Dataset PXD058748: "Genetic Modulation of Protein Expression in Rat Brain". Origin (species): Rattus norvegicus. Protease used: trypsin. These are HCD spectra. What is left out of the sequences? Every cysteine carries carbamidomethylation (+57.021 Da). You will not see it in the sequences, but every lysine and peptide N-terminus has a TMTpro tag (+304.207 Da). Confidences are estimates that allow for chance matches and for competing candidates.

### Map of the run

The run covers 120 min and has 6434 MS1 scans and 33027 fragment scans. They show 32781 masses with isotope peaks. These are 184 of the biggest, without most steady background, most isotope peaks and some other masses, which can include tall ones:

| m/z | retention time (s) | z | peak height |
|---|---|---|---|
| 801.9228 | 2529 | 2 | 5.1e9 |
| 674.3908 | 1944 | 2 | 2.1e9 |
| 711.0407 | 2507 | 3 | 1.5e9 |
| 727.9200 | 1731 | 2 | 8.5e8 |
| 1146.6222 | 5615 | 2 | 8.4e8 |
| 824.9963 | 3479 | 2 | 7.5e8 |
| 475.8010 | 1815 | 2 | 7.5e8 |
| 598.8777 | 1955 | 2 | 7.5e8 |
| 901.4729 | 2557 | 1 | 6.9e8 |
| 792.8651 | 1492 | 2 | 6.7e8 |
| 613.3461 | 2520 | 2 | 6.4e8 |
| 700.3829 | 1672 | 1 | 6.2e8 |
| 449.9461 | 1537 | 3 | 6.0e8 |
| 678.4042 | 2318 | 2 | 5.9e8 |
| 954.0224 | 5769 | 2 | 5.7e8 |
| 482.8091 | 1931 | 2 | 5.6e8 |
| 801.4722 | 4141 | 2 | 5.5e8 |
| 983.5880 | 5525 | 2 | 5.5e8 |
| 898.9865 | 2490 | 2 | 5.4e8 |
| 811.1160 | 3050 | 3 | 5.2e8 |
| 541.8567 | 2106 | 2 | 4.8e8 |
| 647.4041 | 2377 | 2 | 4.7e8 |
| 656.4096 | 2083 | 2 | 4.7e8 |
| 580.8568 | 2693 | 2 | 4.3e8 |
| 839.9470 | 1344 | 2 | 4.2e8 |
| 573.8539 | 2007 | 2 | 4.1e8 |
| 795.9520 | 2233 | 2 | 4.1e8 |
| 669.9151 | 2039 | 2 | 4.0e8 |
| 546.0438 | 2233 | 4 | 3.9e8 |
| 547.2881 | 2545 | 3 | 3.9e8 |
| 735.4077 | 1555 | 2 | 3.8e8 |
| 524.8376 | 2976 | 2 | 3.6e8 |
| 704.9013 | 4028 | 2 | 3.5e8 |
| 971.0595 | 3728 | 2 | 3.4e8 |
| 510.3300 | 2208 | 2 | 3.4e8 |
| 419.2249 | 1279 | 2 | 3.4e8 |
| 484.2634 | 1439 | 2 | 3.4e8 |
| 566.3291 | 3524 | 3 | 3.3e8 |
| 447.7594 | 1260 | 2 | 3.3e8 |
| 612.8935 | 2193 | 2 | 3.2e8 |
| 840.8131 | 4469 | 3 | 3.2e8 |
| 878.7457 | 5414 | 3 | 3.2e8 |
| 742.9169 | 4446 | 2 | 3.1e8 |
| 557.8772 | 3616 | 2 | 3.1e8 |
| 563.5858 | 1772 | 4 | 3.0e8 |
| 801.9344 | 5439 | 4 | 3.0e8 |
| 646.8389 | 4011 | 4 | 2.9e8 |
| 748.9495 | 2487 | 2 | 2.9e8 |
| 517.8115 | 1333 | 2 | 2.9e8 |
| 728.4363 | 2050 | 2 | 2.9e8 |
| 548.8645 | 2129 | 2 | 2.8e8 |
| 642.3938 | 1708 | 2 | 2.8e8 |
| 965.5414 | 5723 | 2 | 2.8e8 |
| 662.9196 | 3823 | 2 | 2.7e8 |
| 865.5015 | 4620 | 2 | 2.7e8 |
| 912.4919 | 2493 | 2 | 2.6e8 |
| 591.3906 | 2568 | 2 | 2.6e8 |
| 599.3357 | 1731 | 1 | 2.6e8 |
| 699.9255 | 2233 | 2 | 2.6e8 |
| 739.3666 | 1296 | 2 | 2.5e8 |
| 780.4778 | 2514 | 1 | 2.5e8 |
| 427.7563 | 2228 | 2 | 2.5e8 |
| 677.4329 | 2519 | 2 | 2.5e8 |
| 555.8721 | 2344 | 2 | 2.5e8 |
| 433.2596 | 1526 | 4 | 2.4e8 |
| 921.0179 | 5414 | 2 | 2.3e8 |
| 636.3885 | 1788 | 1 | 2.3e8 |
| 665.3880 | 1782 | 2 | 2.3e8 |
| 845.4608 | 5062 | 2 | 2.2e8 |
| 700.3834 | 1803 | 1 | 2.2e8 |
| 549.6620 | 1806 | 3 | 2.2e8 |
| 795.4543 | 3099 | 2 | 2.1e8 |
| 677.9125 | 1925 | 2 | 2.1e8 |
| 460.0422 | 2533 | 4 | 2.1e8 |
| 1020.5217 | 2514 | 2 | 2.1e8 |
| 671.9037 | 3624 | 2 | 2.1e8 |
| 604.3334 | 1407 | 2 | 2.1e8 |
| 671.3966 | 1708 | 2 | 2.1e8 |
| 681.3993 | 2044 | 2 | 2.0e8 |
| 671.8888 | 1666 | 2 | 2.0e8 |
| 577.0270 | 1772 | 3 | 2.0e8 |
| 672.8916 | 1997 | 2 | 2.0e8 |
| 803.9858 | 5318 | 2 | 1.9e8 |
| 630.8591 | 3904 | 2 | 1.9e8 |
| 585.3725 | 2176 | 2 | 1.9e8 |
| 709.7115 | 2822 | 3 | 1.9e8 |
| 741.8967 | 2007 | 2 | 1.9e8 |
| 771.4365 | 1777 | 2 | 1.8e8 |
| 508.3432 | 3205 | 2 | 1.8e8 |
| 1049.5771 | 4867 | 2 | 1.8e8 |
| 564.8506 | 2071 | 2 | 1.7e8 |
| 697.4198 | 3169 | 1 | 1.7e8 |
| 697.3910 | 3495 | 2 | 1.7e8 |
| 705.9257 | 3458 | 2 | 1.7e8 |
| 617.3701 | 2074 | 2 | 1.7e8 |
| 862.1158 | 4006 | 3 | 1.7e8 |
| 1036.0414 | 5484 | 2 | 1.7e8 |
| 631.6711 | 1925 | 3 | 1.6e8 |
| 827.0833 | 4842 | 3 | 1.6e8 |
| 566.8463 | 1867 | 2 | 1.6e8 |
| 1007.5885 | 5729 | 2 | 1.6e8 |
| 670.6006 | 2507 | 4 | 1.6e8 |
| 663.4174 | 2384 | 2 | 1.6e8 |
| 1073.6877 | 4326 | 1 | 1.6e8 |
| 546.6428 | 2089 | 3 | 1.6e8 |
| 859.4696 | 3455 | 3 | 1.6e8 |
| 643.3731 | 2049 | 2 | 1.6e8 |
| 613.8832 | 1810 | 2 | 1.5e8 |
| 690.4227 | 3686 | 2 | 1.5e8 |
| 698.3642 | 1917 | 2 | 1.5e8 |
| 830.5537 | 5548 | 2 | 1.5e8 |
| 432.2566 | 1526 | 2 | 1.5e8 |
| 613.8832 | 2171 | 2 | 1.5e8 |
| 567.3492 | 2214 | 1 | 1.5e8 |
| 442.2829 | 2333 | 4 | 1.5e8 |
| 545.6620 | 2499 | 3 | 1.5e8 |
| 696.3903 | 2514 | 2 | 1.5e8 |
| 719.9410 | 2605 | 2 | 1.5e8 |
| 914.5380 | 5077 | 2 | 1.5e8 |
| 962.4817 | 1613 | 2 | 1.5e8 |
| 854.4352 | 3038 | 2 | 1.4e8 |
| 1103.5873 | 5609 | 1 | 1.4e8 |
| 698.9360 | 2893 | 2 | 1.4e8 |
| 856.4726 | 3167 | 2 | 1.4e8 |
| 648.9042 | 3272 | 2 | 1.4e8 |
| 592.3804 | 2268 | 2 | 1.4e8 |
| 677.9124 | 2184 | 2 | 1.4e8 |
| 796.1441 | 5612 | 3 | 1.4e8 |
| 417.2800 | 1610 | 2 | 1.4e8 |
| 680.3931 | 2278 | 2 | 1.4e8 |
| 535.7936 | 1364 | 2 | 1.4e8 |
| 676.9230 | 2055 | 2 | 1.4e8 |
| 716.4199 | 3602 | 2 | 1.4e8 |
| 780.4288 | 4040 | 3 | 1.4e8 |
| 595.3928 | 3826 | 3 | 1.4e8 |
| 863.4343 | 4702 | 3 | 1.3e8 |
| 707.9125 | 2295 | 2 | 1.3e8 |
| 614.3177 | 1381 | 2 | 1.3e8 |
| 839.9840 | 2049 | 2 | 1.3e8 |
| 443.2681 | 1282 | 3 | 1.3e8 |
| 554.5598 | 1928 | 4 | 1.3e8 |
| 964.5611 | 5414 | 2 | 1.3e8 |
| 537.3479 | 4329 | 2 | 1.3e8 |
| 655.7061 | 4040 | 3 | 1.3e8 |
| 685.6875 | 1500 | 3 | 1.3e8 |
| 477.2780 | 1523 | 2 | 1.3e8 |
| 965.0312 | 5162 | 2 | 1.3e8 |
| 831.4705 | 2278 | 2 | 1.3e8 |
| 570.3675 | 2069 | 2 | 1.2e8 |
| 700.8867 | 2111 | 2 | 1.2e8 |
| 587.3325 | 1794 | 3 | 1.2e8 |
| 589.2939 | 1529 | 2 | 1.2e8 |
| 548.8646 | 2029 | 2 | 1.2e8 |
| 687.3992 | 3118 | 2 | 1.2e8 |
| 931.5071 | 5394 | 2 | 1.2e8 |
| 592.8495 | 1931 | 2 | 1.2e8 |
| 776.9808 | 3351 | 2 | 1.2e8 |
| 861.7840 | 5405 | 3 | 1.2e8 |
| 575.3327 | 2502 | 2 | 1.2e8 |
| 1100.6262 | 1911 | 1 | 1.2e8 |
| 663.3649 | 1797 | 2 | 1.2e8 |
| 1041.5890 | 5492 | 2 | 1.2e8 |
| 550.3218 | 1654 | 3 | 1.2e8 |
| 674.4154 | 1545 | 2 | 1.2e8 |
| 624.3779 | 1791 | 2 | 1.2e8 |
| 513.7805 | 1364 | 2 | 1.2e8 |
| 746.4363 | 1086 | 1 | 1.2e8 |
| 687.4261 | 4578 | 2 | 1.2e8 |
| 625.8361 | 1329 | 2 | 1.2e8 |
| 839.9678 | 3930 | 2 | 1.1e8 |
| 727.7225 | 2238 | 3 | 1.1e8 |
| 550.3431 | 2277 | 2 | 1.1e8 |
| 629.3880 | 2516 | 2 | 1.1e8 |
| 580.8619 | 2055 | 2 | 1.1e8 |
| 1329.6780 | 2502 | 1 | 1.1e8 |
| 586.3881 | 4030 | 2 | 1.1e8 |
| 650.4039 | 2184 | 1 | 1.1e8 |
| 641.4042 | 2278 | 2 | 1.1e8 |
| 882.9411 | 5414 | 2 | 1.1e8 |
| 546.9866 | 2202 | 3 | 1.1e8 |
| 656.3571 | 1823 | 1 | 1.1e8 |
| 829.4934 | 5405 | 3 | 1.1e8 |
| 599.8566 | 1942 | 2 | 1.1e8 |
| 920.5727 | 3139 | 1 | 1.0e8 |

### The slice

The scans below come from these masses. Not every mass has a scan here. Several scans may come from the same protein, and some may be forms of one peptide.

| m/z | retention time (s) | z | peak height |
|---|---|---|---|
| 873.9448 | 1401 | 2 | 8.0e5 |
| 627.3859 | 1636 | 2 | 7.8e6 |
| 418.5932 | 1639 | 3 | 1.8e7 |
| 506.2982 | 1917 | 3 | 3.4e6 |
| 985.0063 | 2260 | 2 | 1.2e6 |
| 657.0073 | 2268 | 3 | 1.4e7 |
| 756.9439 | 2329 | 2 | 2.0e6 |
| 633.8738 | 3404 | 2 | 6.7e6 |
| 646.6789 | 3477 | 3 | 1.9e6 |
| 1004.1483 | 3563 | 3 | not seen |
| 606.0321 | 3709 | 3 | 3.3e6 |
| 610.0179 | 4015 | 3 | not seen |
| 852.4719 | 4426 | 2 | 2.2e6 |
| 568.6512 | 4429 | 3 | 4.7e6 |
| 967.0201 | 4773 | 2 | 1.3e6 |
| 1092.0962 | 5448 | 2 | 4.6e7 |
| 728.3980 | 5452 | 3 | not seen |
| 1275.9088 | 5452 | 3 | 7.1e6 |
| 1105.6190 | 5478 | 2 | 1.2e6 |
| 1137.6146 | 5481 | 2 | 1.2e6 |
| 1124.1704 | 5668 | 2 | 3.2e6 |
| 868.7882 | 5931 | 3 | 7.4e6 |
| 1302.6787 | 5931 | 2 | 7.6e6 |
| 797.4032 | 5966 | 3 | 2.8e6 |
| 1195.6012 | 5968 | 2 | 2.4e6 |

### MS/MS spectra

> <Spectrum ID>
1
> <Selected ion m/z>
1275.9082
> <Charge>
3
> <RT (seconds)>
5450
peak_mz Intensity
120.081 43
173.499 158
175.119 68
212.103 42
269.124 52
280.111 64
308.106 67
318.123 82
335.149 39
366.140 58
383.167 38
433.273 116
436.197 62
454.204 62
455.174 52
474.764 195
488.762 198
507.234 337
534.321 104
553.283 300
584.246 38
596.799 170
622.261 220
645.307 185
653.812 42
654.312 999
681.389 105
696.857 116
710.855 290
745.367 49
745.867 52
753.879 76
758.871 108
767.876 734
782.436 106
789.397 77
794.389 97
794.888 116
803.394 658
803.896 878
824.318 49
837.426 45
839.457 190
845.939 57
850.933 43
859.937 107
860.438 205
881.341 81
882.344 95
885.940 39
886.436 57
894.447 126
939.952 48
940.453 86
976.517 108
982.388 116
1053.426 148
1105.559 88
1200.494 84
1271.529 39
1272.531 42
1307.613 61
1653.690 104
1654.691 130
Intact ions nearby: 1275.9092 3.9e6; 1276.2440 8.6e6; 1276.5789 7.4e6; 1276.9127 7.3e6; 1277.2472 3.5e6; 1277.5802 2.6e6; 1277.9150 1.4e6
Candidate: QTFTGHESDINAICFFPNGNAFATGSDDATCR, 0.99
Peak labels: 120.081 = immonium F, 175.119 = y1, 212.103 = int PN, 269.124 = int PNG, 280.111 = int CF-CO, 308.106 = int CF, 318.123 = y2-NH3, 335.149 = y2, 383.167 = int PNGN, 433.273 = b1, 436.197 = y3, 454.204 = int PNGNA, 455.174 = int CFF, 488.762 = b6(2+), 507.234 = y4, 534.321 = b2, 553.283 = b7(2+), 596.799 = b8(2+), 622.261 = y5, 645.307 = b9-H2O(2+), 654.312 = b9(2+), 681.389 = b3, 710.855 = b10(2+), 758.871 = b11-H2O(2+), 767.876 = b11(2+), 782.436 = b4, 794.389 = b12-H2O(2+), 794.888 = b12-NH3(2+), 803.394 = b12(2+), 803.896 = b12(2+)+i, 824.318 = y7, 839.457 = b5, 850.933 = b13-H2O(2+), 859.937 = b13(2+), 860.438 = b13(2+)+i, 881.341 = y8, 939.952 = b14(2+), 940.453 = b14(2+)+i, 976.517 = b6, 982.388 = y9, 1053.426 = y10, 1105.559 = b7, 1200.494 = y11, 1271.529 = y12, 1272.531 = y12+i, 1307.613 = b9, 1653.690 = y16, 1654.691 = y16+i

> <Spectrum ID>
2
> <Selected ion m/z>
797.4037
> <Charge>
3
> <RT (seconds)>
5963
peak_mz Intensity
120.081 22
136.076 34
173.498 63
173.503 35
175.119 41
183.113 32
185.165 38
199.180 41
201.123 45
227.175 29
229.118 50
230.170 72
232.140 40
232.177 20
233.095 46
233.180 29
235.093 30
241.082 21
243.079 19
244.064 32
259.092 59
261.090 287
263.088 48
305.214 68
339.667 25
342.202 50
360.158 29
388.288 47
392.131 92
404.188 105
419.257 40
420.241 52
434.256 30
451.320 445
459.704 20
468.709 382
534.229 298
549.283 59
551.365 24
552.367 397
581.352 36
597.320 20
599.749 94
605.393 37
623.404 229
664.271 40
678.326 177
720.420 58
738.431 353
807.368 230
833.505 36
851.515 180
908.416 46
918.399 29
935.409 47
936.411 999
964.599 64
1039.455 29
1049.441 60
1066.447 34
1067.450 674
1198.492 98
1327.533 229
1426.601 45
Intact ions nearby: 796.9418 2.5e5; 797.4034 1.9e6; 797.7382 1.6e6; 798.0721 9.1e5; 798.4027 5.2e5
Candidate: DEEEEMMEVLLDATK, 0.99
Peak labels: 199.180 = int LL-CO, 201.123 = int EV-CO, 227.175 = int LL, 229.118 = int EV, 233.095 = int EM-CO, 235.093 = int MM-CO, 241.082 = int EE-H2O, 243.079 = int EM-H2O, 259.092 = int EE, 261.090 = int EM, 263.088 = int MM, 305.214 = whole tag, 342.202 = int EVL, 360.158 = int MEV, 392.131 = int EMM, 420.241 = b1, 451.320 = y1, 549.283 = b2, 552.367 = y2, 605.393 = y3-H2O, 623.404 = y3, 678.326 = b3, 720.420 = y4-H2O, 738.431 = y4, 807.368 = b4, 833.505 = y5-H2O, 851.515 = y5, 908.416 = a5, 918.399 = b5-H2O, 936.411 = b5, 964.599 = y6, 1039.455 = a6, 1049.441 = b6-H2O, 1067.450 = b6, 1198.492 = b7, 1327.533 = b8, 1426.601 = b9

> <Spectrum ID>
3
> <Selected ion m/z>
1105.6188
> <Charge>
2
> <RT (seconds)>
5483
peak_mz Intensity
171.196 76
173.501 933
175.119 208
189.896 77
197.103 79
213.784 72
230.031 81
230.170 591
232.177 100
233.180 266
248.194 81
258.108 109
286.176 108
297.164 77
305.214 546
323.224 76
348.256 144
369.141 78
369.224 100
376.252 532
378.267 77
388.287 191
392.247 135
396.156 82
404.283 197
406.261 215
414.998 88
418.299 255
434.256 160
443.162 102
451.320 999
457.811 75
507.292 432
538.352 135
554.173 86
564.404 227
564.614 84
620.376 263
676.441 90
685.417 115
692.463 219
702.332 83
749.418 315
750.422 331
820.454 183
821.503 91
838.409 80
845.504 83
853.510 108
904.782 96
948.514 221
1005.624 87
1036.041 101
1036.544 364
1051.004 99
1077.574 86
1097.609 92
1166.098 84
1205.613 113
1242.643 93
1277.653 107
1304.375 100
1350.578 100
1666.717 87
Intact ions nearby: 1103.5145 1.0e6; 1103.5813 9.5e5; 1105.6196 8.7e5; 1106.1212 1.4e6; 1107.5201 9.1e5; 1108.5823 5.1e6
Candidate: AMLEAQQEALEQLK, 0.99
Peak labels: 305.214 = whole tag, 348.256 = a1, 376.252 = b1, 451.320 = y1, 507.292 = b2, 564.404 = y2, 620.376 = b3, 692.463 = y3, 749.418 = b4, 820.454 = b5, 821.503 = y4, 948.514 = b6, 1005.624 = y6, 1205.613 = b8

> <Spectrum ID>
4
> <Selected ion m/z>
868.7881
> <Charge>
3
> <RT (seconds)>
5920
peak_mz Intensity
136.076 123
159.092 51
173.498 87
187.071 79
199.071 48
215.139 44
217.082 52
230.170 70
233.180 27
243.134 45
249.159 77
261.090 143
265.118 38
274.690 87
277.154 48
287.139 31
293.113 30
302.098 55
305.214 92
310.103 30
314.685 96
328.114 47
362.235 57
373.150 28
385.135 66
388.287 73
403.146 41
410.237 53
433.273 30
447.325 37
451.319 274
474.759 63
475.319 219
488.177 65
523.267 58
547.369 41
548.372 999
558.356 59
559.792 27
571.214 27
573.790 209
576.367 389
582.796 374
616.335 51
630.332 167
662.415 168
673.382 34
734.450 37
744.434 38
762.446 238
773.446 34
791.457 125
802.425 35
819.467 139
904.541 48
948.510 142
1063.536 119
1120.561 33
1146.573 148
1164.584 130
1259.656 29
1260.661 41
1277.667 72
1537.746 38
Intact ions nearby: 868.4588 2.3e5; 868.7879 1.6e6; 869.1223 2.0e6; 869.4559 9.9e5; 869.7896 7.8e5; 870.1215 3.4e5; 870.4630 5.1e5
Candidate: GITWGEDTLMEYLENPK, 0.99
Peak labels: 136.076 = immonium Y, 159.092 = immonium W, 187.071 = int GE, 199.071 = int DT-H2O, 215.139 = int IT, 217.082 = int DT, 243.134 = int LE, 249.159 = int YL-CO, 261.090 = int ME, 265.118 = int EY-CO, 274.690 = y2(2+), 277.154 = int YL, 293.113 = int EY, 302.098 = int GED, 305.214 = whole tag, 362.235 = b1, 373.150 = int WGE, 403.146 = int GEDT, 447.325 = a2, 451.319 = y1, 475.319 = b2, 488.177 = int WGED, 548.372 = y2, 558.356 = b3-H2O, 576.367 = b3, 662.415 = y3, 734.450 = a4, 744.434 = b4-H2O, 762.446 = b4, 773.446 = y4-H2O, 791.457 = y4, 819.467 = b5, 904.541 = y5, 948.510 = b6, 1063.536 = b7, 1146.573 = b8-H2O, 1164.584 = b8, 1259.656 = b9-H2O, 1260.661 = b9-H2O+i, 1277.667 = b9, 1537.746 = b11

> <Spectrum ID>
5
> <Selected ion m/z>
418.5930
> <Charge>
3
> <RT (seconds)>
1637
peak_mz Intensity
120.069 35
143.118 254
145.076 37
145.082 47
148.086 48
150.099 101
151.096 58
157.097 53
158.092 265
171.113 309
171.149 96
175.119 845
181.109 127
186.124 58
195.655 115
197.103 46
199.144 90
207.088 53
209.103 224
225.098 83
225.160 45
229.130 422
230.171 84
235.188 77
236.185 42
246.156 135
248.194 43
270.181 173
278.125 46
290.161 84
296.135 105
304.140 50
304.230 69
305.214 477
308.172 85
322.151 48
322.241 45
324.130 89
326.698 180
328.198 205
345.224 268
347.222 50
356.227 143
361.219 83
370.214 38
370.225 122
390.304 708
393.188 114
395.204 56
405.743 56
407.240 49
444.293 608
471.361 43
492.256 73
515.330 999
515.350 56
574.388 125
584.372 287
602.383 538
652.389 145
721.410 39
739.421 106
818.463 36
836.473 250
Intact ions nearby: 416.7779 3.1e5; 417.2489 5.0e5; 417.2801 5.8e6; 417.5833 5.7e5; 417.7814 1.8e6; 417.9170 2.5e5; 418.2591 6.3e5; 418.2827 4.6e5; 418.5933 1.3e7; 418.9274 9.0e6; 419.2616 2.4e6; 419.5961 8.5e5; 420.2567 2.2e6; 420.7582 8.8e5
Candidate: IPSHAVVAR, 0.99
Peak labels: 143.118 = int AV-CO, 158.092 = y1-NH3, 171.113 = int AV, 171.149 = int VV-CO, 175.119 = y1, 181.109 = int HA-CO, 197.103 = int SH-CO, 199.144 = int VV, 207.088 = int SH-H2O, 209.103 = int HA, 225.098 = int SH, 229.130 = y2-NH3, 246.156 = y2, 270.181 = int AVV, 278.125 = int SHA-H2O, 296.135 = int SHA, 304.140 = int PSH-H2O, 305.214 = whole tag, 308.172 = int HAV, 322.151 = int PSH, 326.698 = y6(2+), 328.198 = y3-NH3, 345.224 = y3, 361.219 = b4-H2O(2+), 370.214 = y7(2+), 370.225 = b4(2+), 390.304 = a1, 393.188 = int PSHA, 395.204 = int SHAV, 405.743 = b5(2+), 407.240 = int HAVV, 444.293 = y4, 492.256 = int PSHAV, 515.330 = y5, 515.350 = b2, 574.388 = a3, 584.372 = b3-H2O, 602.383 = b3, 652.389 = y6, 721.410 = y7-H2O, 739.421 = y7, 818.463 = y8-H2O, 836.473 = y8

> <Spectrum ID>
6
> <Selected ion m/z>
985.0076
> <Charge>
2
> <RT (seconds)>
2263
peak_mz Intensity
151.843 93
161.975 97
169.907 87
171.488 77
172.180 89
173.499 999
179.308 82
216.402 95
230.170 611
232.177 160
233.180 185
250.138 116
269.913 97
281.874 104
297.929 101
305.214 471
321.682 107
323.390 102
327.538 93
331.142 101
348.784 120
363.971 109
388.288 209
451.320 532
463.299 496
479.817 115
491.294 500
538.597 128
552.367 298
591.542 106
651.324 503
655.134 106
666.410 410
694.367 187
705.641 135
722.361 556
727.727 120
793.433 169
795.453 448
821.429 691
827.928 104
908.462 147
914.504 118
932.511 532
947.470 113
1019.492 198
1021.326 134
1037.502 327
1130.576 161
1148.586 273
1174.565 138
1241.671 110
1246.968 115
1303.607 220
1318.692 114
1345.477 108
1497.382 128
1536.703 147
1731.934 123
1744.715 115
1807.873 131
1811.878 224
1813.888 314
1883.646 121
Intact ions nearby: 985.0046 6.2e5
Candidate: WCAVSEHENTK, 0.99
Peak labels: 305.214 = whole tag, 331.142 = int CAV, 451.320 = y1, 463.299 = a1, 491.294 = b1, 552.367 = y2, 651.324 = b2, 666.410 = y3, 694.367 = a3, 722.361 = b3, 793.433 = a4, 795.453 = y4, 821.429 = b4, 908.462 = b5, 914.504 = y5-H2O, 932.511 = y5, 1019.492 = b6-H2O, 1037.502 = b6, 1130.576 = y7-H2O, 1148.586 = y7, 1174.565 = b7, 1303.607 = b8, 1318.692 = y9

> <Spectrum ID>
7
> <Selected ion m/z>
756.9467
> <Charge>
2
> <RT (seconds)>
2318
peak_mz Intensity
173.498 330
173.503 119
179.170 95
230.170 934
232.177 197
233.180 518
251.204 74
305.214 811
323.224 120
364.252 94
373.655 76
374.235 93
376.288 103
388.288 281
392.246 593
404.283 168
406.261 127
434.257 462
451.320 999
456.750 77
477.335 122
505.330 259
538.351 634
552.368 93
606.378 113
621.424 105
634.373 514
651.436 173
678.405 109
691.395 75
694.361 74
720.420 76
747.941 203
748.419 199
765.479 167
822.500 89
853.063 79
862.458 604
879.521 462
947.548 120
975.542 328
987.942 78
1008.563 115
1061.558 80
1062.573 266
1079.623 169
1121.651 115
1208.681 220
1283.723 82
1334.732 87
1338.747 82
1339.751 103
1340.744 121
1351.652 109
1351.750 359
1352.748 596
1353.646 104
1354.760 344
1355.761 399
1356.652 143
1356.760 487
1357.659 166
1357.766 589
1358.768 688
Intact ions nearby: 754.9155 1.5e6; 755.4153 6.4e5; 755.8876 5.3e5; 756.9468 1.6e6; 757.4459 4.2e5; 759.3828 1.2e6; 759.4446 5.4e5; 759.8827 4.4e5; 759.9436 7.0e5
Candidate: SLENNTVK, 0.99
Peak labels: 305.214 = whole tag, 364.252 = a1, 374.235 = y4-H2O(2+), 392.246 = b1, 451.320 = y1, 477.335 = a2, 505.330 = b2, 606.378 = a3, 634.373 = b3, 651.436 = y3, 720.420 = a4, 747.941 = precursor-H2O(2+), 748.419 = b4, 765.479 = y4, 862.458 = b5, 879.521 = y5, 1008.563 = y6, 1062.573 = b7, 1121.651 = y7

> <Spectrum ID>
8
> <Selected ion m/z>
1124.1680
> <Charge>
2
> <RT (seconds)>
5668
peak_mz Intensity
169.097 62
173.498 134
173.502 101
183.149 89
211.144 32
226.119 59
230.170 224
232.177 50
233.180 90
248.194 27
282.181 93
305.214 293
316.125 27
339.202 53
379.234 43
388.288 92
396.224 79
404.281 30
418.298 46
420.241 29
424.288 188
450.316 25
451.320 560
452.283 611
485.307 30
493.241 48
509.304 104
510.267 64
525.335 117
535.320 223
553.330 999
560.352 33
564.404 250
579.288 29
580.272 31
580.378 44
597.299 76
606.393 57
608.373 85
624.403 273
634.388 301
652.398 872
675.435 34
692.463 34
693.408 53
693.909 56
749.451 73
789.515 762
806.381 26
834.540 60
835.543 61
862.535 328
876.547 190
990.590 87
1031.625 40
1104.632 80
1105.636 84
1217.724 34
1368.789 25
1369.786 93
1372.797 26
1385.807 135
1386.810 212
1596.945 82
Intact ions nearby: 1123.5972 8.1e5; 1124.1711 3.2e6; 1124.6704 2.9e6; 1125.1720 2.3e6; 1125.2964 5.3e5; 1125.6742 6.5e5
Candidate: FTVPIPALNNSPQLK, 0.99
Peak labels: 169.097 = int PA, 183.149 = int PI-CO, 211.144 = int PI, 226.119 = int PQ, 282.181 = int IPA, 305.214 = whole tag, 316.125 = int NNS, 339.202 = int PQL, 379.234 = int PIPA, 396.224 = int PALN, 424.288 = a1, 451.320 = y1, 452.283 = b1, 510.267 = int PALNN, 525.335 = a2, 535.320 = b2-H2O, 553.330 = b2, 564.404 = y2, 597.299 = int PALNNS, 624.403 = a3, 634.388 = b3-H2O, 652.398 = b3, 675.435 = y3-NH3, 692.463 = y3, 693.408 = y10(2+), 693.909 = y10(2+)+i, 749.451 = b4, 789.515 = y4, 834.540 = a5, 835.543 = a5+i, 862.535 = b5, 876.547 = y5, 990.590 = y6, 1104.632 = y7, 1105.636 = y7+i, 1217.724 = y8, 1368.789 = y10-NH3, 1385.807 = y10, 1386.810 = y10+i

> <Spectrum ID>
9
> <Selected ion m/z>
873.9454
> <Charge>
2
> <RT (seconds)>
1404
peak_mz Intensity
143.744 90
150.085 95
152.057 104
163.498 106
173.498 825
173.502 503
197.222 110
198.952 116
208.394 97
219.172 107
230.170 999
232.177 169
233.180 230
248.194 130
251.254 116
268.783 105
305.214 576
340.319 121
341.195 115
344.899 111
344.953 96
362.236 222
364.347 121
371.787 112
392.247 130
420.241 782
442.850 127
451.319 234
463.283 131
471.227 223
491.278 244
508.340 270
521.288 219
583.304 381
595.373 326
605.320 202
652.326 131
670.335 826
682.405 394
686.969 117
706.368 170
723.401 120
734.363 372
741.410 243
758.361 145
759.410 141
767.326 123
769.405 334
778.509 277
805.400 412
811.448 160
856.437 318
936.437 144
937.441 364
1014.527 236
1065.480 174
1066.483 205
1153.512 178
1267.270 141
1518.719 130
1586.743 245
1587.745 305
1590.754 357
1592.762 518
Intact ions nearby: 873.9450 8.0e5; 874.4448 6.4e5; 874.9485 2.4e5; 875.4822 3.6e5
Candidate: GENEAMESSGK, 0.99
Peak labels: 305.214 = whole tag, 362.236 = b1, 451.319 = y1, 463.283 = a2, 491.278 = b2, 508.340 = y2, 595.373 = y3, 605.320 = b3, 682.405 = y4, 706.368 = a4, 734.363 = b4, 805.400 = b5, 811.448 = y5, 936.437 = b6, 1065.480 = b7, 1066.483 = b7+i

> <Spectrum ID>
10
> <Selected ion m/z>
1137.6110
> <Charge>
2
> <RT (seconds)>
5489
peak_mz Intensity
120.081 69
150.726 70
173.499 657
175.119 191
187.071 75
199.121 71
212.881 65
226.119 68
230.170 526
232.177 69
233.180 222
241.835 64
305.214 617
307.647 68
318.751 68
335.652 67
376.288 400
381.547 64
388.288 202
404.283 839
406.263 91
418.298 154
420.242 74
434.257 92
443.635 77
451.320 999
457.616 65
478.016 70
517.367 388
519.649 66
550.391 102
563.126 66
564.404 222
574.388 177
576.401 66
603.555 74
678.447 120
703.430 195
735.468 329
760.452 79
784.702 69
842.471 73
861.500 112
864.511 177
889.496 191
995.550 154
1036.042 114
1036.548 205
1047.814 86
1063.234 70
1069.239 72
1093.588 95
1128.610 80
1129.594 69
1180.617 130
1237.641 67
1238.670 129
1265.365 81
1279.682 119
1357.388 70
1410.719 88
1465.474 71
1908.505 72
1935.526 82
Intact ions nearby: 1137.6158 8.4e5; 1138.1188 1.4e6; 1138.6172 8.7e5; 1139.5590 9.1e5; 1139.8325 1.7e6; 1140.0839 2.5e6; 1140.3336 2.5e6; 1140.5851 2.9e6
Candidate: VLGEGEFGSVMEGNLK, 0.90
Peak labels: 120.081 = immonium F, 187.071 = int GE, 305.214 = whole tag, 376.288 = a1, 404.283 = b1, 451.320 = y1, 517.367 = b2, 564.404 = y2, 574.388 = b3, 678.447 = y3, 703.430 = b4, 735.468 = y4, 760.452 = b5, 861.500 = a6, 864.511 = y5, 889.496 = b6, 995.550 = y6, 1093.588 = b8, 1128.610 = precursor-H2O(2+), 1180.617 = b9, 1238.670 = y9, 1279.682 = b10, 1410.719 = b11

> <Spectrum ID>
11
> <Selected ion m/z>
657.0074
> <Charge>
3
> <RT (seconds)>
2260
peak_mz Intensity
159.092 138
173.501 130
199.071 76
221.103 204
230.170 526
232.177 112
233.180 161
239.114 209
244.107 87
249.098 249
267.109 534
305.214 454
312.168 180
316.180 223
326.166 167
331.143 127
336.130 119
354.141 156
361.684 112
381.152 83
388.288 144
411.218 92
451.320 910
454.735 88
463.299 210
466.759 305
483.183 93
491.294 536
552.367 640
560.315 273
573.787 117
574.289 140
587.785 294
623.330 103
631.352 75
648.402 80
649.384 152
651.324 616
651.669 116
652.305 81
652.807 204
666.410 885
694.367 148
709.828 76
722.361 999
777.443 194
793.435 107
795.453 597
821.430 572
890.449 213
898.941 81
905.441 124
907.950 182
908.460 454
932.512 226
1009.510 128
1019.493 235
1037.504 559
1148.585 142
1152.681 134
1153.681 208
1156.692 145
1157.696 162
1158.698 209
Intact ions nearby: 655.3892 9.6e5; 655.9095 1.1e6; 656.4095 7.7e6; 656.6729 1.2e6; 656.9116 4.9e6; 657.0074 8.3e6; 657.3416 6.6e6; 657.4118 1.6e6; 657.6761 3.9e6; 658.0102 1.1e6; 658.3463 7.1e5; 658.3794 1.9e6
The same neutral mass as scan 6, at another charge and at about the same time. The peaks in common include scan 6's b5, b6, y1, y2, y3, y4, y5 and y7.
Candidate: WCAVSEHENTK, 0.99
Peak labels: 159.092 = immonium W, 239.114 = int EH-CO, 249.098 = int EH-H2O, 267.109 = int EH, 305.214 = whole tag, 331.143 = int CAV, 336.130 = int SEH-H2O, 354.141 = int SEH, 381.152 = int HEN, 451.320 = y1, 463.299 = a1, 466.759 = y5(2+), 483.183 = int SEHE, 491.294 = b1, 552.367 = y2, 587.785 = b7(2+), 623.330 = a2, 648.402 = y3-H2O, 649.384 = y3-NH3, 651.324 = b2, 652.305 = b8(2+), 666.410 = y3, 694.367 = a3, 722.361 = b3, 777.443 = y4-H2O, 793.435 = a4, 795.453 = y4, 821.430 = b4, 890.449 = b5-H2O, 908.460 = b5, 932.512 = y5, 1009.510 = a6, 1019.493 = b6-H2O, 1037.504 = b6, 1148.585 = y7

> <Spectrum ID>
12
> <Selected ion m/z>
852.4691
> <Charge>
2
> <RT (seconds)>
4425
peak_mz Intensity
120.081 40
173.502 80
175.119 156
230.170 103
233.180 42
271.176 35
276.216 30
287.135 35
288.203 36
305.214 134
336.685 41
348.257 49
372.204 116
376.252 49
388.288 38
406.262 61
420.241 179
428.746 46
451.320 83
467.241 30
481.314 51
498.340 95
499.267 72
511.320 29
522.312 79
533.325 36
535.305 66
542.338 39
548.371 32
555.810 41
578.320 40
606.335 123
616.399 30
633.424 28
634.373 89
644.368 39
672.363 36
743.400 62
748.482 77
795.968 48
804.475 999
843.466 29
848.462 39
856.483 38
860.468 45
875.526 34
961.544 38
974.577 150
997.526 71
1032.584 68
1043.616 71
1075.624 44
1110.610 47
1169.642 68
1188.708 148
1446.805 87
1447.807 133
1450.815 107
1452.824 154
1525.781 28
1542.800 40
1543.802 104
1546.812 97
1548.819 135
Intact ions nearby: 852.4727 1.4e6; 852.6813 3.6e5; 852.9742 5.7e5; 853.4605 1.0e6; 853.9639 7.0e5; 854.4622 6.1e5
Candidate: TEHALLEGFNIR, 0.99
Peak labels: 120.081 = immonium F, 175.119 = y1, 271.176 = y2-NH3, 288.203 = y2, 305.214 = whole tag, 406.262 = b1, 535.305 = b2, 578.320 = b8(2+), 606.335 = y5, 644.368 = a3, 672.363 = b3, 743.400 = b4, 843.466 = precursor-H2O(2+), 848.462 = y7, 856.483 = b5, 961.544 = y8, 1032.584 = y9, 1169.642 = y10

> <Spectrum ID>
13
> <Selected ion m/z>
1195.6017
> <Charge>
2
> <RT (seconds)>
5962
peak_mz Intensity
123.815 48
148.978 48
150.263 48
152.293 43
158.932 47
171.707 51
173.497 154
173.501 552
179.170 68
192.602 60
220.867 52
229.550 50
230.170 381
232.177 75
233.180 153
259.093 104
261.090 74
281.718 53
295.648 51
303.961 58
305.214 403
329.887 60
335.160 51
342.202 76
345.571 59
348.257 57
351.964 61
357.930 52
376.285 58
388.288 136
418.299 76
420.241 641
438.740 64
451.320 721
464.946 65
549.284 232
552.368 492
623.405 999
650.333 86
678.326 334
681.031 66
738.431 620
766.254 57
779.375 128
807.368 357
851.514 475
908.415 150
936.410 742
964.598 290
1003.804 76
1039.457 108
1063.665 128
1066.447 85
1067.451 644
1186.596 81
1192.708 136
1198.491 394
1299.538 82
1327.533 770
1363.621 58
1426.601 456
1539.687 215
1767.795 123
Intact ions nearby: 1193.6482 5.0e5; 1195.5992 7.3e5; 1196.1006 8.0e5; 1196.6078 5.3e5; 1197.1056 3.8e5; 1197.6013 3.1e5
The same neutral mass as scan 2, in a different charge state and at about the same time. The peaks in common include that scan's b8, b9, y1, y2, y3, y4, y5 and y6.
Candidate: DEEEEMMEVLLDATK, 0.99
Peak labels: 259.093 = int EE, 261.090 = int EM, 305.214 = whole tag, 342.202 = int EVL, 420.241 = b1, 451.320 = y1, 549.284 = b2, 552.368 = y2, 623.405 = y3, 650.333 = a3, 678.326 = b3, 738.431 = y4, 779.375 = a4, 807.368 = b4, 851.514 = y5, 908.415 = a5, 936.410 = b5, 964.598 = y6, 1039.457 = a6, 1063.665 = y7, 1067.451 = b6, 1186.596 = precursor-H2O(2+), 1192.708 = y8, 1198.491 = b7, 1299.538 = a8, 1327.533 = b8, 1426.601 = b9, 1539.687 = b10, 1767.795 = b12

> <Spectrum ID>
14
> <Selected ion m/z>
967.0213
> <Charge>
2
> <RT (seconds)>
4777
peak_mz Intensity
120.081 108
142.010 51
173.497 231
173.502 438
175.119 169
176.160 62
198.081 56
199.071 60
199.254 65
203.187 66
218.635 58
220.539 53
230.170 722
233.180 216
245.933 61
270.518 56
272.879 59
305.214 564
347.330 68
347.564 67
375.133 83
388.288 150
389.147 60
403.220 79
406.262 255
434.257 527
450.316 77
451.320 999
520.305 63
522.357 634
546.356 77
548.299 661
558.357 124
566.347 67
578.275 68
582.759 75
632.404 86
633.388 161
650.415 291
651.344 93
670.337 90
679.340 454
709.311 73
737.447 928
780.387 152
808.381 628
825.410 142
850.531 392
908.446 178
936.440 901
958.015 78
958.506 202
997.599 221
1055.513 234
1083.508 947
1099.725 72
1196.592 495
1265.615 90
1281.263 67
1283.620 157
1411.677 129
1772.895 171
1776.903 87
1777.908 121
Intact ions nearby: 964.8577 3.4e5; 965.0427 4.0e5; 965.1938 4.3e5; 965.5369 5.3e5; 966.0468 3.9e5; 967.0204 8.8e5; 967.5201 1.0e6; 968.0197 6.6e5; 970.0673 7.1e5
Candidate: ENMEQFISQAK, 0.99
Peak labels: 120.081 = immonium F, 305.214 = whole tag, 375.133 = int NME, 389.147 = int MEQ, 406.262 = a1, 434.257 = b1, 451.320 = y1, 520.305 = a2, 522.357 = y2, 548.299 = b2, 632.404 = y3-H2O, 633.388 = y3-NH3, 650.415 = y3, 651.344 = a3, 679.340 = b3, 737.447 = y4, 780.387 = a4, 808.381 = b4, 850.531 = y5, 908.446 = a5, 936.440 = b5, 958.015 = precursor-H2O(2+), 958.506 = precursor-NH3(2+), 997.599 = y6, 1055.513 = a6, 1083.508 = b6, 1196.592 = b7, 1265.615 = b8-H2O, 1283.620 = b8, 1411.677 = b9

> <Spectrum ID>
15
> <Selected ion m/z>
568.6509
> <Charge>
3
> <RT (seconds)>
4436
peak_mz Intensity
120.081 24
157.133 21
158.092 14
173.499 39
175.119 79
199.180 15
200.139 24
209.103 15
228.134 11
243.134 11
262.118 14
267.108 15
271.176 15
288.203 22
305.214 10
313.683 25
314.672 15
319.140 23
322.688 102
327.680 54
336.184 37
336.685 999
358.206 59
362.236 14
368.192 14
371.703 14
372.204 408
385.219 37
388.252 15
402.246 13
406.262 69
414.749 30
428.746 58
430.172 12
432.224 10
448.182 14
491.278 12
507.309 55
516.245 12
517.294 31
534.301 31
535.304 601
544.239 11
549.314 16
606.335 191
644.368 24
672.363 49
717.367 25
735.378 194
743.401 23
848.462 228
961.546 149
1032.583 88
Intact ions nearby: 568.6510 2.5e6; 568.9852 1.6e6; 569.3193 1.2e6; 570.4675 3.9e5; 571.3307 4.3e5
Same neutral mass as scan 12, at another charge and at about the same time. The peaks in common include scan 12's b3, b4, y1, y2, y5, y7, y8 and y9.
Candidate: TEHALLEGFNIR, 0.99
Peak labels: 120.081 = immonium F, 158.092 = y1-NH3, 175.119 = y1, 200.139 = int NI-CO, 209.103 = int HA, 228.134 = int NI, 243.134 = int LE, 262.118 = int FN, 267.108 = int EH, 271.176 = y2-NH3, 288.203 = y2, 305.214 = whole tag, 319.140 = int GFN, 327.680 = b3-H2O(2+), 336.685 = b3(2+), 368.192 = y6(2+), 372.204 = b4(2+), 385.219 = y3-NH3, 402.246 = y3, 406.262 = b1, 428.746 = b5(2+), 432.224 = int GFNI, 448.182 = int EGFN, 507.309 = a2, 517.294 = b2-H2O, 535.304 = b2, 549.314 = y4, 606.335 = y5, 644.368 = a3, 672.363 = b3, 717.367 = y6-H2O, 735.378 = y6, 743.401 = b4, 848.462 = y7, 961.546 = y8, 1032.583 = y9

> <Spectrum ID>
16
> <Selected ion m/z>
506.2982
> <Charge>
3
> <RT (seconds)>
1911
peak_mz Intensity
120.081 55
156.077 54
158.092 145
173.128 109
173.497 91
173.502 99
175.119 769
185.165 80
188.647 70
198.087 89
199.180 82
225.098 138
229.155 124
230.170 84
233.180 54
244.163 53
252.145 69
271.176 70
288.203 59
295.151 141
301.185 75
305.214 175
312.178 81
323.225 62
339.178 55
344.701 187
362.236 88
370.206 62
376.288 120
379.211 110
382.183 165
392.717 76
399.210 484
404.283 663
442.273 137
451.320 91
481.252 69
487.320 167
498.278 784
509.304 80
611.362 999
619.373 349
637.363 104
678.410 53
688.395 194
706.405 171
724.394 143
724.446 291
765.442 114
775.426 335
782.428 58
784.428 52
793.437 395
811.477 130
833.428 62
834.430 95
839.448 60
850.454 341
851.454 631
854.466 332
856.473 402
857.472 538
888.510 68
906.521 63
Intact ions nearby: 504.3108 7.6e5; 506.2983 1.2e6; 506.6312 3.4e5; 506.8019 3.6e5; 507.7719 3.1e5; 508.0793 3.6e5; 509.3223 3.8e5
Candidate: VTNSSIIVSHR, 0.99
Peak labels: 158.092 = y1-NH3, 175.119 = y1, 225.098 = int SH, 295.151 = y2-NH3, 305.214 = whole tag, 312.178 = y2, 376.288 = a1, 382.183 = y3-NH3, 399.210 = y3, 404.283 = b1, 481.252 = y4-NH3, 487.320 = b2-H2O, 498.278 = y4, 611.362 = y5, 619.373 = b3, 678.410 = a4, 688.395 = b4-H2O, 706.405 = b4, 724.446 = y6, 765.442 = a5, 775.426 = b5-H2O, 793.437 = b5, 811.477 = y7, 888.510 = b6-H2O, 906.521 = b6

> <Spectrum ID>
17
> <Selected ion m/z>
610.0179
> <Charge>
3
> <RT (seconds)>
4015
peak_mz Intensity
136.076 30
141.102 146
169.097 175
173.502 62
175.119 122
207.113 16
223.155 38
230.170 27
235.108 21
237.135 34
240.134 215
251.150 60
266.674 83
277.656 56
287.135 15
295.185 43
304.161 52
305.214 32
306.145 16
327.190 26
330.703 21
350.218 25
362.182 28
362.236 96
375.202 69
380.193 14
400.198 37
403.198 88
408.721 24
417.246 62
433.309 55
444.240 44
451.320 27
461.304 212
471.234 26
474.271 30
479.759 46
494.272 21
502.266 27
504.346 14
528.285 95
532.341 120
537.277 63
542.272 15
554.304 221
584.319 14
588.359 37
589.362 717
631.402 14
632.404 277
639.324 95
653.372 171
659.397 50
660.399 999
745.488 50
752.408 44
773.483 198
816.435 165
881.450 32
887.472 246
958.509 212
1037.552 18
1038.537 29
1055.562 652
Candidate: GVAGAIPAAYVHIER, 0.99
Peak labels: 136.076 = immonium Y, 141.102 = int PA-CO, 169.097 = int PA, 175.119 = y1, 207.113 = int AY-CO, 223.155 = int HI-CO, 235.108 = int AY, 237.135 = int VH, 240.134 = int PAA, 251.150 = int HI, 277.656 = y4(2+), 287.135 = y2-NH3, 304.161 = y2, 305.214 = whole tag, 306.145 = int AAY, 327.190 = y5(2+), 350.218 = int VHI, 362.182 = int HIE-H2O, 362.236 = b1, 380.193 = int HIE, 400.198 = int YVH, 403.198 = int PAAY, 408.721 = y6(2+), 417.246 = y3, 433.309 = a2, 444.240 = y7(2+), 461.304 = b2, 471.234 = int AYVH, 479.759 = y8(2+), 502.266 = int PAAYV, 504.346 = a3, 528.285 = y9(2+), 532.341 = b3, 537.277 = y4-NH3, 554.304 = y4, 589.362 = b4, 632.404 = a5, 639.324 = int PAAYVH, 653.372 = y5, 660.399 = b5, 745.488 = a6, 773.483 = b6, 816.435 = y6, 887.472 = y7, 958.509 = y8, 1037.552 = y9-H2O, 1038.537 = y9-NH3, 1055.562 = y9

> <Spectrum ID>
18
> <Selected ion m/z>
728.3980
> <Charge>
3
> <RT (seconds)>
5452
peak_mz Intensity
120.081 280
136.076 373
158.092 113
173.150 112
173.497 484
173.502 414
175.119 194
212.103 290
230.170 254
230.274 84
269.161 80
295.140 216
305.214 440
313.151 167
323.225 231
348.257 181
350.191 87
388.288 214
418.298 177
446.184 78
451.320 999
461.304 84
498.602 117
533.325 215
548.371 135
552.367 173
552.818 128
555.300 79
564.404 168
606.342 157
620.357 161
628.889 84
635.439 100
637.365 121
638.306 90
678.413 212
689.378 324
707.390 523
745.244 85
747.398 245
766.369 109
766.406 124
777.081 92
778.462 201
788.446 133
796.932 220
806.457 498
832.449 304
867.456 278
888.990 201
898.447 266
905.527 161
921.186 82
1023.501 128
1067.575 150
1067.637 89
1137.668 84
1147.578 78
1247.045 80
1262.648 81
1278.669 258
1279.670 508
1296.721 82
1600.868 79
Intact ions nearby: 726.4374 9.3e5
Candidate: LDSSVVPNTVTEFTITR, 0.99
Peak labels: 120.081 = immonium F, 158.092 = y1-NH3, 175.119 = y1, 295.140 = int PNT-H2O, 305.214 = whole tag, 313.151 = int PNT, 418.298 = b1, 533.325 = b2, 620.357 = b3, 637.365 = y5, 689.378 = y12(2+), 707.390 = b4, 766.406 = y6, 778.462 = a5, 788.446 = b5-H2O, 806.457 = b5, 867.456 = y7, 905.527 = b6, 1067.575 = y9, 1278.669 = y11

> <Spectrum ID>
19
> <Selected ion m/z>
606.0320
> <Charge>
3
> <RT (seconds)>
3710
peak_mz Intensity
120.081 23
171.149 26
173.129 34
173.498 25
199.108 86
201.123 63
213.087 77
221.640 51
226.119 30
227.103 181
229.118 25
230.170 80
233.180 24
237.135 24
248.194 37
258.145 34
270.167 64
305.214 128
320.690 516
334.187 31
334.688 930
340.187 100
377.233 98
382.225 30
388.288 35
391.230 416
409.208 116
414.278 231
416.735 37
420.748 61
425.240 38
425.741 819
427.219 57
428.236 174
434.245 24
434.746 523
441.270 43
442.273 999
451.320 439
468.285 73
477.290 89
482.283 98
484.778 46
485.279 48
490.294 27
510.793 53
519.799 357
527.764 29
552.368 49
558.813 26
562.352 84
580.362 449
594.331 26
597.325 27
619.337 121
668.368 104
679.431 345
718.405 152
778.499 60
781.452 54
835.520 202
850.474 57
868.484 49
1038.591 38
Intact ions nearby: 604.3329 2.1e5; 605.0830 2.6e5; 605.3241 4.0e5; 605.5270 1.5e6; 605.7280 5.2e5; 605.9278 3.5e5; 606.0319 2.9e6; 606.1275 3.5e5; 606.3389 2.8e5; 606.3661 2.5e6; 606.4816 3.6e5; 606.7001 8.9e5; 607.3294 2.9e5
Candidate: HPELSIGVVEK, 0.99
Peak labels: 173.129 = int LS-CO, 199.108 = int PE-CO, 201.123 = int LS, 221.640 = b1(2+), 227.103 = int PE, 229.118 = int VE, 258.145 = int SIG, 270.167 = b2(2+), 305.214 = whole tag, 334.688 = b3(2+), 340.187 = int PEL, 382.225 = b4-H2O(2+), 391.230 = b4(2+), 414.278 = a1, 425.741 = b5-H2O(2+), 427.219 = int PELS, 434.746 = b5(2+), 442.273 = b1, 451.320 = y1, 482.283 = b6-H2O(2+), 510.793 = b7-H2O(2+), 519.799 = b7(2+), 562.352 = y2-H2O, 580.362 = y2, 597.325 = int PELSIG, 668.368 = b3, 679.431 = y3, 778.499 = y4, 781.452 = b4, 835.520 = y5, 850.474 = b5-H2O, 868.484 = b5, 1038.591 = b7

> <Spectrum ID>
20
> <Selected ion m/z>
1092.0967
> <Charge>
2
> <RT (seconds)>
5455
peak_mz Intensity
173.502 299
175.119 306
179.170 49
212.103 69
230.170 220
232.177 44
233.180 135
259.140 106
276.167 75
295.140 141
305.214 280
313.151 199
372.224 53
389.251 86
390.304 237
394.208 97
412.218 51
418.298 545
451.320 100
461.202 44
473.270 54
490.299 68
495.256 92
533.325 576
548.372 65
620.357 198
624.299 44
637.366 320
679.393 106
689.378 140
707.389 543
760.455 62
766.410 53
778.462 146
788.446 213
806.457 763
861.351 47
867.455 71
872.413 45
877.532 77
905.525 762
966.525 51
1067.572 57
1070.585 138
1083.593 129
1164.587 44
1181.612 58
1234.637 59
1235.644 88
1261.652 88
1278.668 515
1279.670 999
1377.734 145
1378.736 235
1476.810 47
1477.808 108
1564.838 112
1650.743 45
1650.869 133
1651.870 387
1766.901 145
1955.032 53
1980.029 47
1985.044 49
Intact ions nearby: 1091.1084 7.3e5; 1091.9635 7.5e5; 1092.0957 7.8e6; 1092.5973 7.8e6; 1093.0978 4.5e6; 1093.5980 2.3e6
The same neutral mass as scan 18, in a different charge state and at about the same time. Shared peaks include scan 18's b6, y1, y5, y6, y7, y9, y11 and y12(2+).
Candidate: LDSSVVPNTVTEFTITR, 0.99
Peak labels: 175.119 = y1, 212.103 = int PN, 259.140 = y2-NH3, 276.167 = y2, 295.140 = int PNT-H2O, 305.214 = whole tag, 313.151 = int PNT, 372.224 = y3-NH3, 389.251 = y3, 390.304 = a1, 412.218 = int VPNT, 418.298 = b1, 473.270 = y4-NH3, 490.299 = y4, 533.325 = b2, 620.357 = b3, 637.366 = y5, 679.393 = a4, 689.378 = y12(2+), 707.389 = b4, 766.410 = y6, 778.462 = a5, 788.446 = b5-H2O, 806.457 = b5, 867.455 = y7, 877.532 = a6, 905.525 = b6, 966.525 = y8, 1067.572 = y9, 1083.593 = precursor-NH3(2+), 1164.587 = y10-NH3, 1181.612 = y10, 1261.652 = y11-NH3, 1278.668 = y11, 1377.734 = y12, 1378.736 = y12+i, 1476.810 = y13, 1650.869 = y15

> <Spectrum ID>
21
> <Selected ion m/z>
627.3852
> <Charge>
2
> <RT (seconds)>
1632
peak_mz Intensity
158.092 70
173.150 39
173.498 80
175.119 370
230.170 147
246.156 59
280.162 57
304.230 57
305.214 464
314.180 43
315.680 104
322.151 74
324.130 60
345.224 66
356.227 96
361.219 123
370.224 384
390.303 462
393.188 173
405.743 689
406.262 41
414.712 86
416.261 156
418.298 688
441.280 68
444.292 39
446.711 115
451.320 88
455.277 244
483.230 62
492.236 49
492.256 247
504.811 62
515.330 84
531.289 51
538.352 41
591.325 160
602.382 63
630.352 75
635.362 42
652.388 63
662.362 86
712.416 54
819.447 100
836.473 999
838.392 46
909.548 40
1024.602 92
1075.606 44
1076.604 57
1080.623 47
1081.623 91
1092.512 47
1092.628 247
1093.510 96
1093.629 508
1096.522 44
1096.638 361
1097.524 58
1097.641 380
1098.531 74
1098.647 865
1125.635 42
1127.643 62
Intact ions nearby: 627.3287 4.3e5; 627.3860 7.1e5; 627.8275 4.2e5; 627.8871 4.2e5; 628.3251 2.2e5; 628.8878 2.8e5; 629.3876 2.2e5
Same neutral mass as scan 5, in a different charge state and at about the same time. Shared peaks include scan 5's b5(2+), y1, y2, y3, y4, y5, y6 and y8.
Candidate: IPSHAVVAR, 0.99
Peak labels: 158.092 = y1-NH3, 175.119 = y1, 246.156 = y2, 305.214 = whole tag, 322.151 = int PSH, 345.224 = y3, 361.219 = b4-H2O(2+), 370.224 = b4(2+), 390.303 = a1, 393.188 = int PSHA, 405.743 = b5(2+), 418.298 = b1, 444.292 = y4, 455.277 = b6(2+), 492.256 = int PSHAV, 504.811 = b7(2+), 515.330 = y5, 591.325 = int PSHAVV, 602.382 = b3, 635.362 = y6-NH3, 652.388 = y6, 819.447 = y8-NH3, 836.473 = y8, 909.548 = b6

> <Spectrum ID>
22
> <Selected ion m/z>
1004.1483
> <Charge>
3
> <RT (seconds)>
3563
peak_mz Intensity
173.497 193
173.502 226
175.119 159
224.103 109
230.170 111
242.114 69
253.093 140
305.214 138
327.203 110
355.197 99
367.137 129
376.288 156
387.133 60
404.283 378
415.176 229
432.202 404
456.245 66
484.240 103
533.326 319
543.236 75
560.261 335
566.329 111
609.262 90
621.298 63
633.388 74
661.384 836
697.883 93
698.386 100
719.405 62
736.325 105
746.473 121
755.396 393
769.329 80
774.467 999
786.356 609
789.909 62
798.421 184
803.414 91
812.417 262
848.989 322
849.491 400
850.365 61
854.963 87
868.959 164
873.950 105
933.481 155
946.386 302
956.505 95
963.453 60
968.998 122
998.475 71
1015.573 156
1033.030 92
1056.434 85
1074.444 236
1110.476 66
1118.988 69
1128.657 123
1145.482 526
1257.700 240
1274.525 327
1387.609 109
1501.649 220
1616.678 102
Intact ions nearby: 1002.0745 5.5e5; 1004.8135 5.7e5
Candidate: VEQLPSGLEHDNLEAQCPEQPCR, 0.99
Peak labels: 175.119 = y1, 224.103 = int PSG-H2O, 242.114 = int PSG, 253.093 = int HD, 305.214 = whole tag, 355.197 = int LPSG, 367.137 = int HDN, 376.288 = a1, 387.133 = int CPE, 404.283 = b1, 415.176 = y3-NH3, 432.202 = y3, 484.240 = int PSGLE, 533.326 = b2, 543.236 = y4-NH3, 560.261 = y4, 621.298 = int PSGLEH, 633.388 = a3, 661.384 = b3, 697.883 = b10(2+), 698.386 = b10(2+)+i, 746.473 = a4, 755.396 = b11(2+), 769.329 = y6-NH3, 774.467 = b4, 786.356 = y6, 803.414 = b12-H2O(2+), 812.417 = b12(2+), 868.959 = b13(2+), 933.481 = b14(2+), 946.386 = y7, 968.998 = b15(2+), 998.475 = precursor-NH3(3+), 1015.573 = b7, 1033.030 = b16(2+), 1056.434 = y8-H2O, 1074.444 = y8, 1110.476 = y19-NH3(2+), 1118.988 = y19(2+), 1128.657 = b8, 1145.482 = y9, 1257.700 = b9, 1274.525 = y10, 1387.609 = y11, 1501.649 = y12, 1616.678 = y13

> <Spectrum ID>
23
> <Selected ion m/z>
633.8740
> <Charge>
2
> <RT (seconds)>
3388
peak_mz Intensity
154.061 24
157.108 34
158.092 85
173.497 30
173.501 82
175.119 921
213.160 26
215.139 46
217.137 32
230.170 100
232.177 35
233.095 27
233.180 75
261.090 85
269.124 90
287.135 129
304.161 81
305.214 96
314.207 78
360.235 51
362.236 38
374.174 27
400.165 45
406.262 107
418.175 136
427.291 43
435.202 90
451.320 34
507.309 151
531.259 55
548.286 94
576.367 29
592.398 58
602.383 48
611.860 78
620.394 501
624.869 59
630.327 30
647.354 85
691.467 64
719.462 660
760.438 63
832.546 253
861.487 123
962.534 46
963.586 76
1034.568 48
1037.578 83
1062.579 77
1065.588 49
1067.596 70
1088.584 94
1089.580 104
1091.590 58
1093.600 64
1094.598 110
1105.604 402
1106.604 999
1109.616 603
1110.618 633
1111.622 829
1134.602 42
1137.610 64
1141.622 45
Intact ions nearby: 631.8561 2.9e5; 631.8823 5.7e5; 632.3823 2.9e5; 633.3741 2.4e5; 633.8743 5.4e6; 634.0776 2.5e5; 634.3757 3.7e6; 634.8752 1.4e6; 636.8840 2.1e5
Candidate: TTLVIMER, 0.99
Peak labels: 157.108 = y1-H2O, 158.092 = y1-NH3, 175.119 = y1, 213.160 = int LV, 215.139 = int TL, 233.095 = int ME-CO, 261.090 = int ME, 287.135 = y2-NH3, 304.161 = y2, 305.214 = whole tag, 314.207 = int TLV, 374.174 = int IME, 406.262 = b1, 418.175 = y3-NH3, 427.291 = int TLVI, 435.202 = y3, 507.309 = b2, 531.259 = y4-NH3, 548.286 = y4, 592.398 = a3, 602.383 = b3-H2O, 620.394 = b3, 624.869 = precursor-H2O(2+), 630.327 = y5-NH3, 647.354 = y5, 691.467 = a4, 719.462 = b4, 760.438 = y6, 832.546 = b5, 861.487 = y7, 963.586 = b6

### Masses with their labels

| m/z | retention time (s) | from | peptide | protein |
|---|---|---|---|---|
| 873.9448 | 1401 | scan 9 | GENEAMESSGK | Cnot10 |
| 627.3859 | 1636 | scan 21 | IPSHAVVAR | Tf |
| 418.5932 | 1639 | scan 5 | IPSHAVVAR | Tf |
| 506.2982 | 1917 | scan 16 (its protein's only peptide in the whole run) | VTNSSIIVSHR | Fbxo6 (rests on one peptide) |
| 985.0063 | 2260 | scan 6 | WCAVSEHENTK | Tf |
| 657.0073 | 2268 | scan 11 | WCAVSEHENTK | Tf |
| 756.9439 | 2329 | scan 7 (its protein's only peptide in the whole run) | SLENNTVK | Or9m1b (rests on one peptide) |
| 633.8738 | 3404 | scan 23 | TTLVIMER | Kpnb1 |
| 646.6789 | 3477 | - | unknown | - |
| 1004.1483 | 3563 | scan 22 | VEQLPSGLEHDNLEAQCPEQPCR | Pdxdc1 |
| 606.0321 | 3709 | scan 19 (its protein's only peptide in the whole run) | HPELSIGVVEK | L2hgdh (rests on one peptide) |
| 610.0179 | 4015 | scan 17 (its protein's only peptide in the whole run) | GVAGAIPAAYVHIER | Pgs1 (rests on one peptide) |
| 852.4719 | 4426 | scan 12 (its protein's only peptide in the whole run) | TEHALLEGFNIR | Vps33b (rests on one peptide) |
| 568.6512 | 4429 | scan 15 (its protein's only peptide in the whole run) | TEHALLEGFNIR | Vps33b (rests on one peptide) |
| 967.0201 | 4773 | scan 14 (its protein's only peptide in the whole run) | ENMEQFISQAK | Fmn2 (rests on one peptide) |
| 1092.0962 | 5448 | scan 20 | LDSSVVPNTVTEFTITR | Tnr |
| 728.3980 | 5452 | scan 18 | LDSSVVPNTVTEFTITR | Tnr |
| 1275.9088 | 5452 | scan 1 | QTFTGHESDINAICFFPNGNAFATGSDDATCR | Gnb1 |
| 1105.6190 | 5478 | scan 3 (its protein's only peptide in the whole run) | AMLEAQQEALEQLK | Mrpl40 (rests on one peptide) |
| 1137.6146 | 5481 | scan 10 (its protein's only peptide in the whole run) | VLGEGEFGSVMEGNLK | Mertk (rests on one peptide) |
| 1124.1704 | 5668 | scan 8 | FTVPIPALNNSPQLK | Snx15 |
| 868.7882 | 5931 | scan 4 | GITWGEDTLMEYLENPK | Cycs |
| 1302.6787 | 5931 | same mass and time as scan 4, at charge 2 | GITWGEDTLMEYLENPK | Cycs |
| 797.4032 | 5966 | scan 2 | DEEEEMMEVLLDATK | Tnr |
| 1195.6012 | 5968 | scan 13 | DEEEEMMEVLLDATK | Tnr |

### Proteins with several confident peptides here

- Scans 2, 13, 18 and 20: 2 peptides of Tenascin-R (Tnr, F1LQ63). These scans cover residues 812-826 and 906-922 of its 1358 residues.
- Scans 5, 6, 11 and 21: 2 peptides of Serotransferrin (Tf, P12346). These scans cover residues 27-37 and 265-273 of its 698 residues.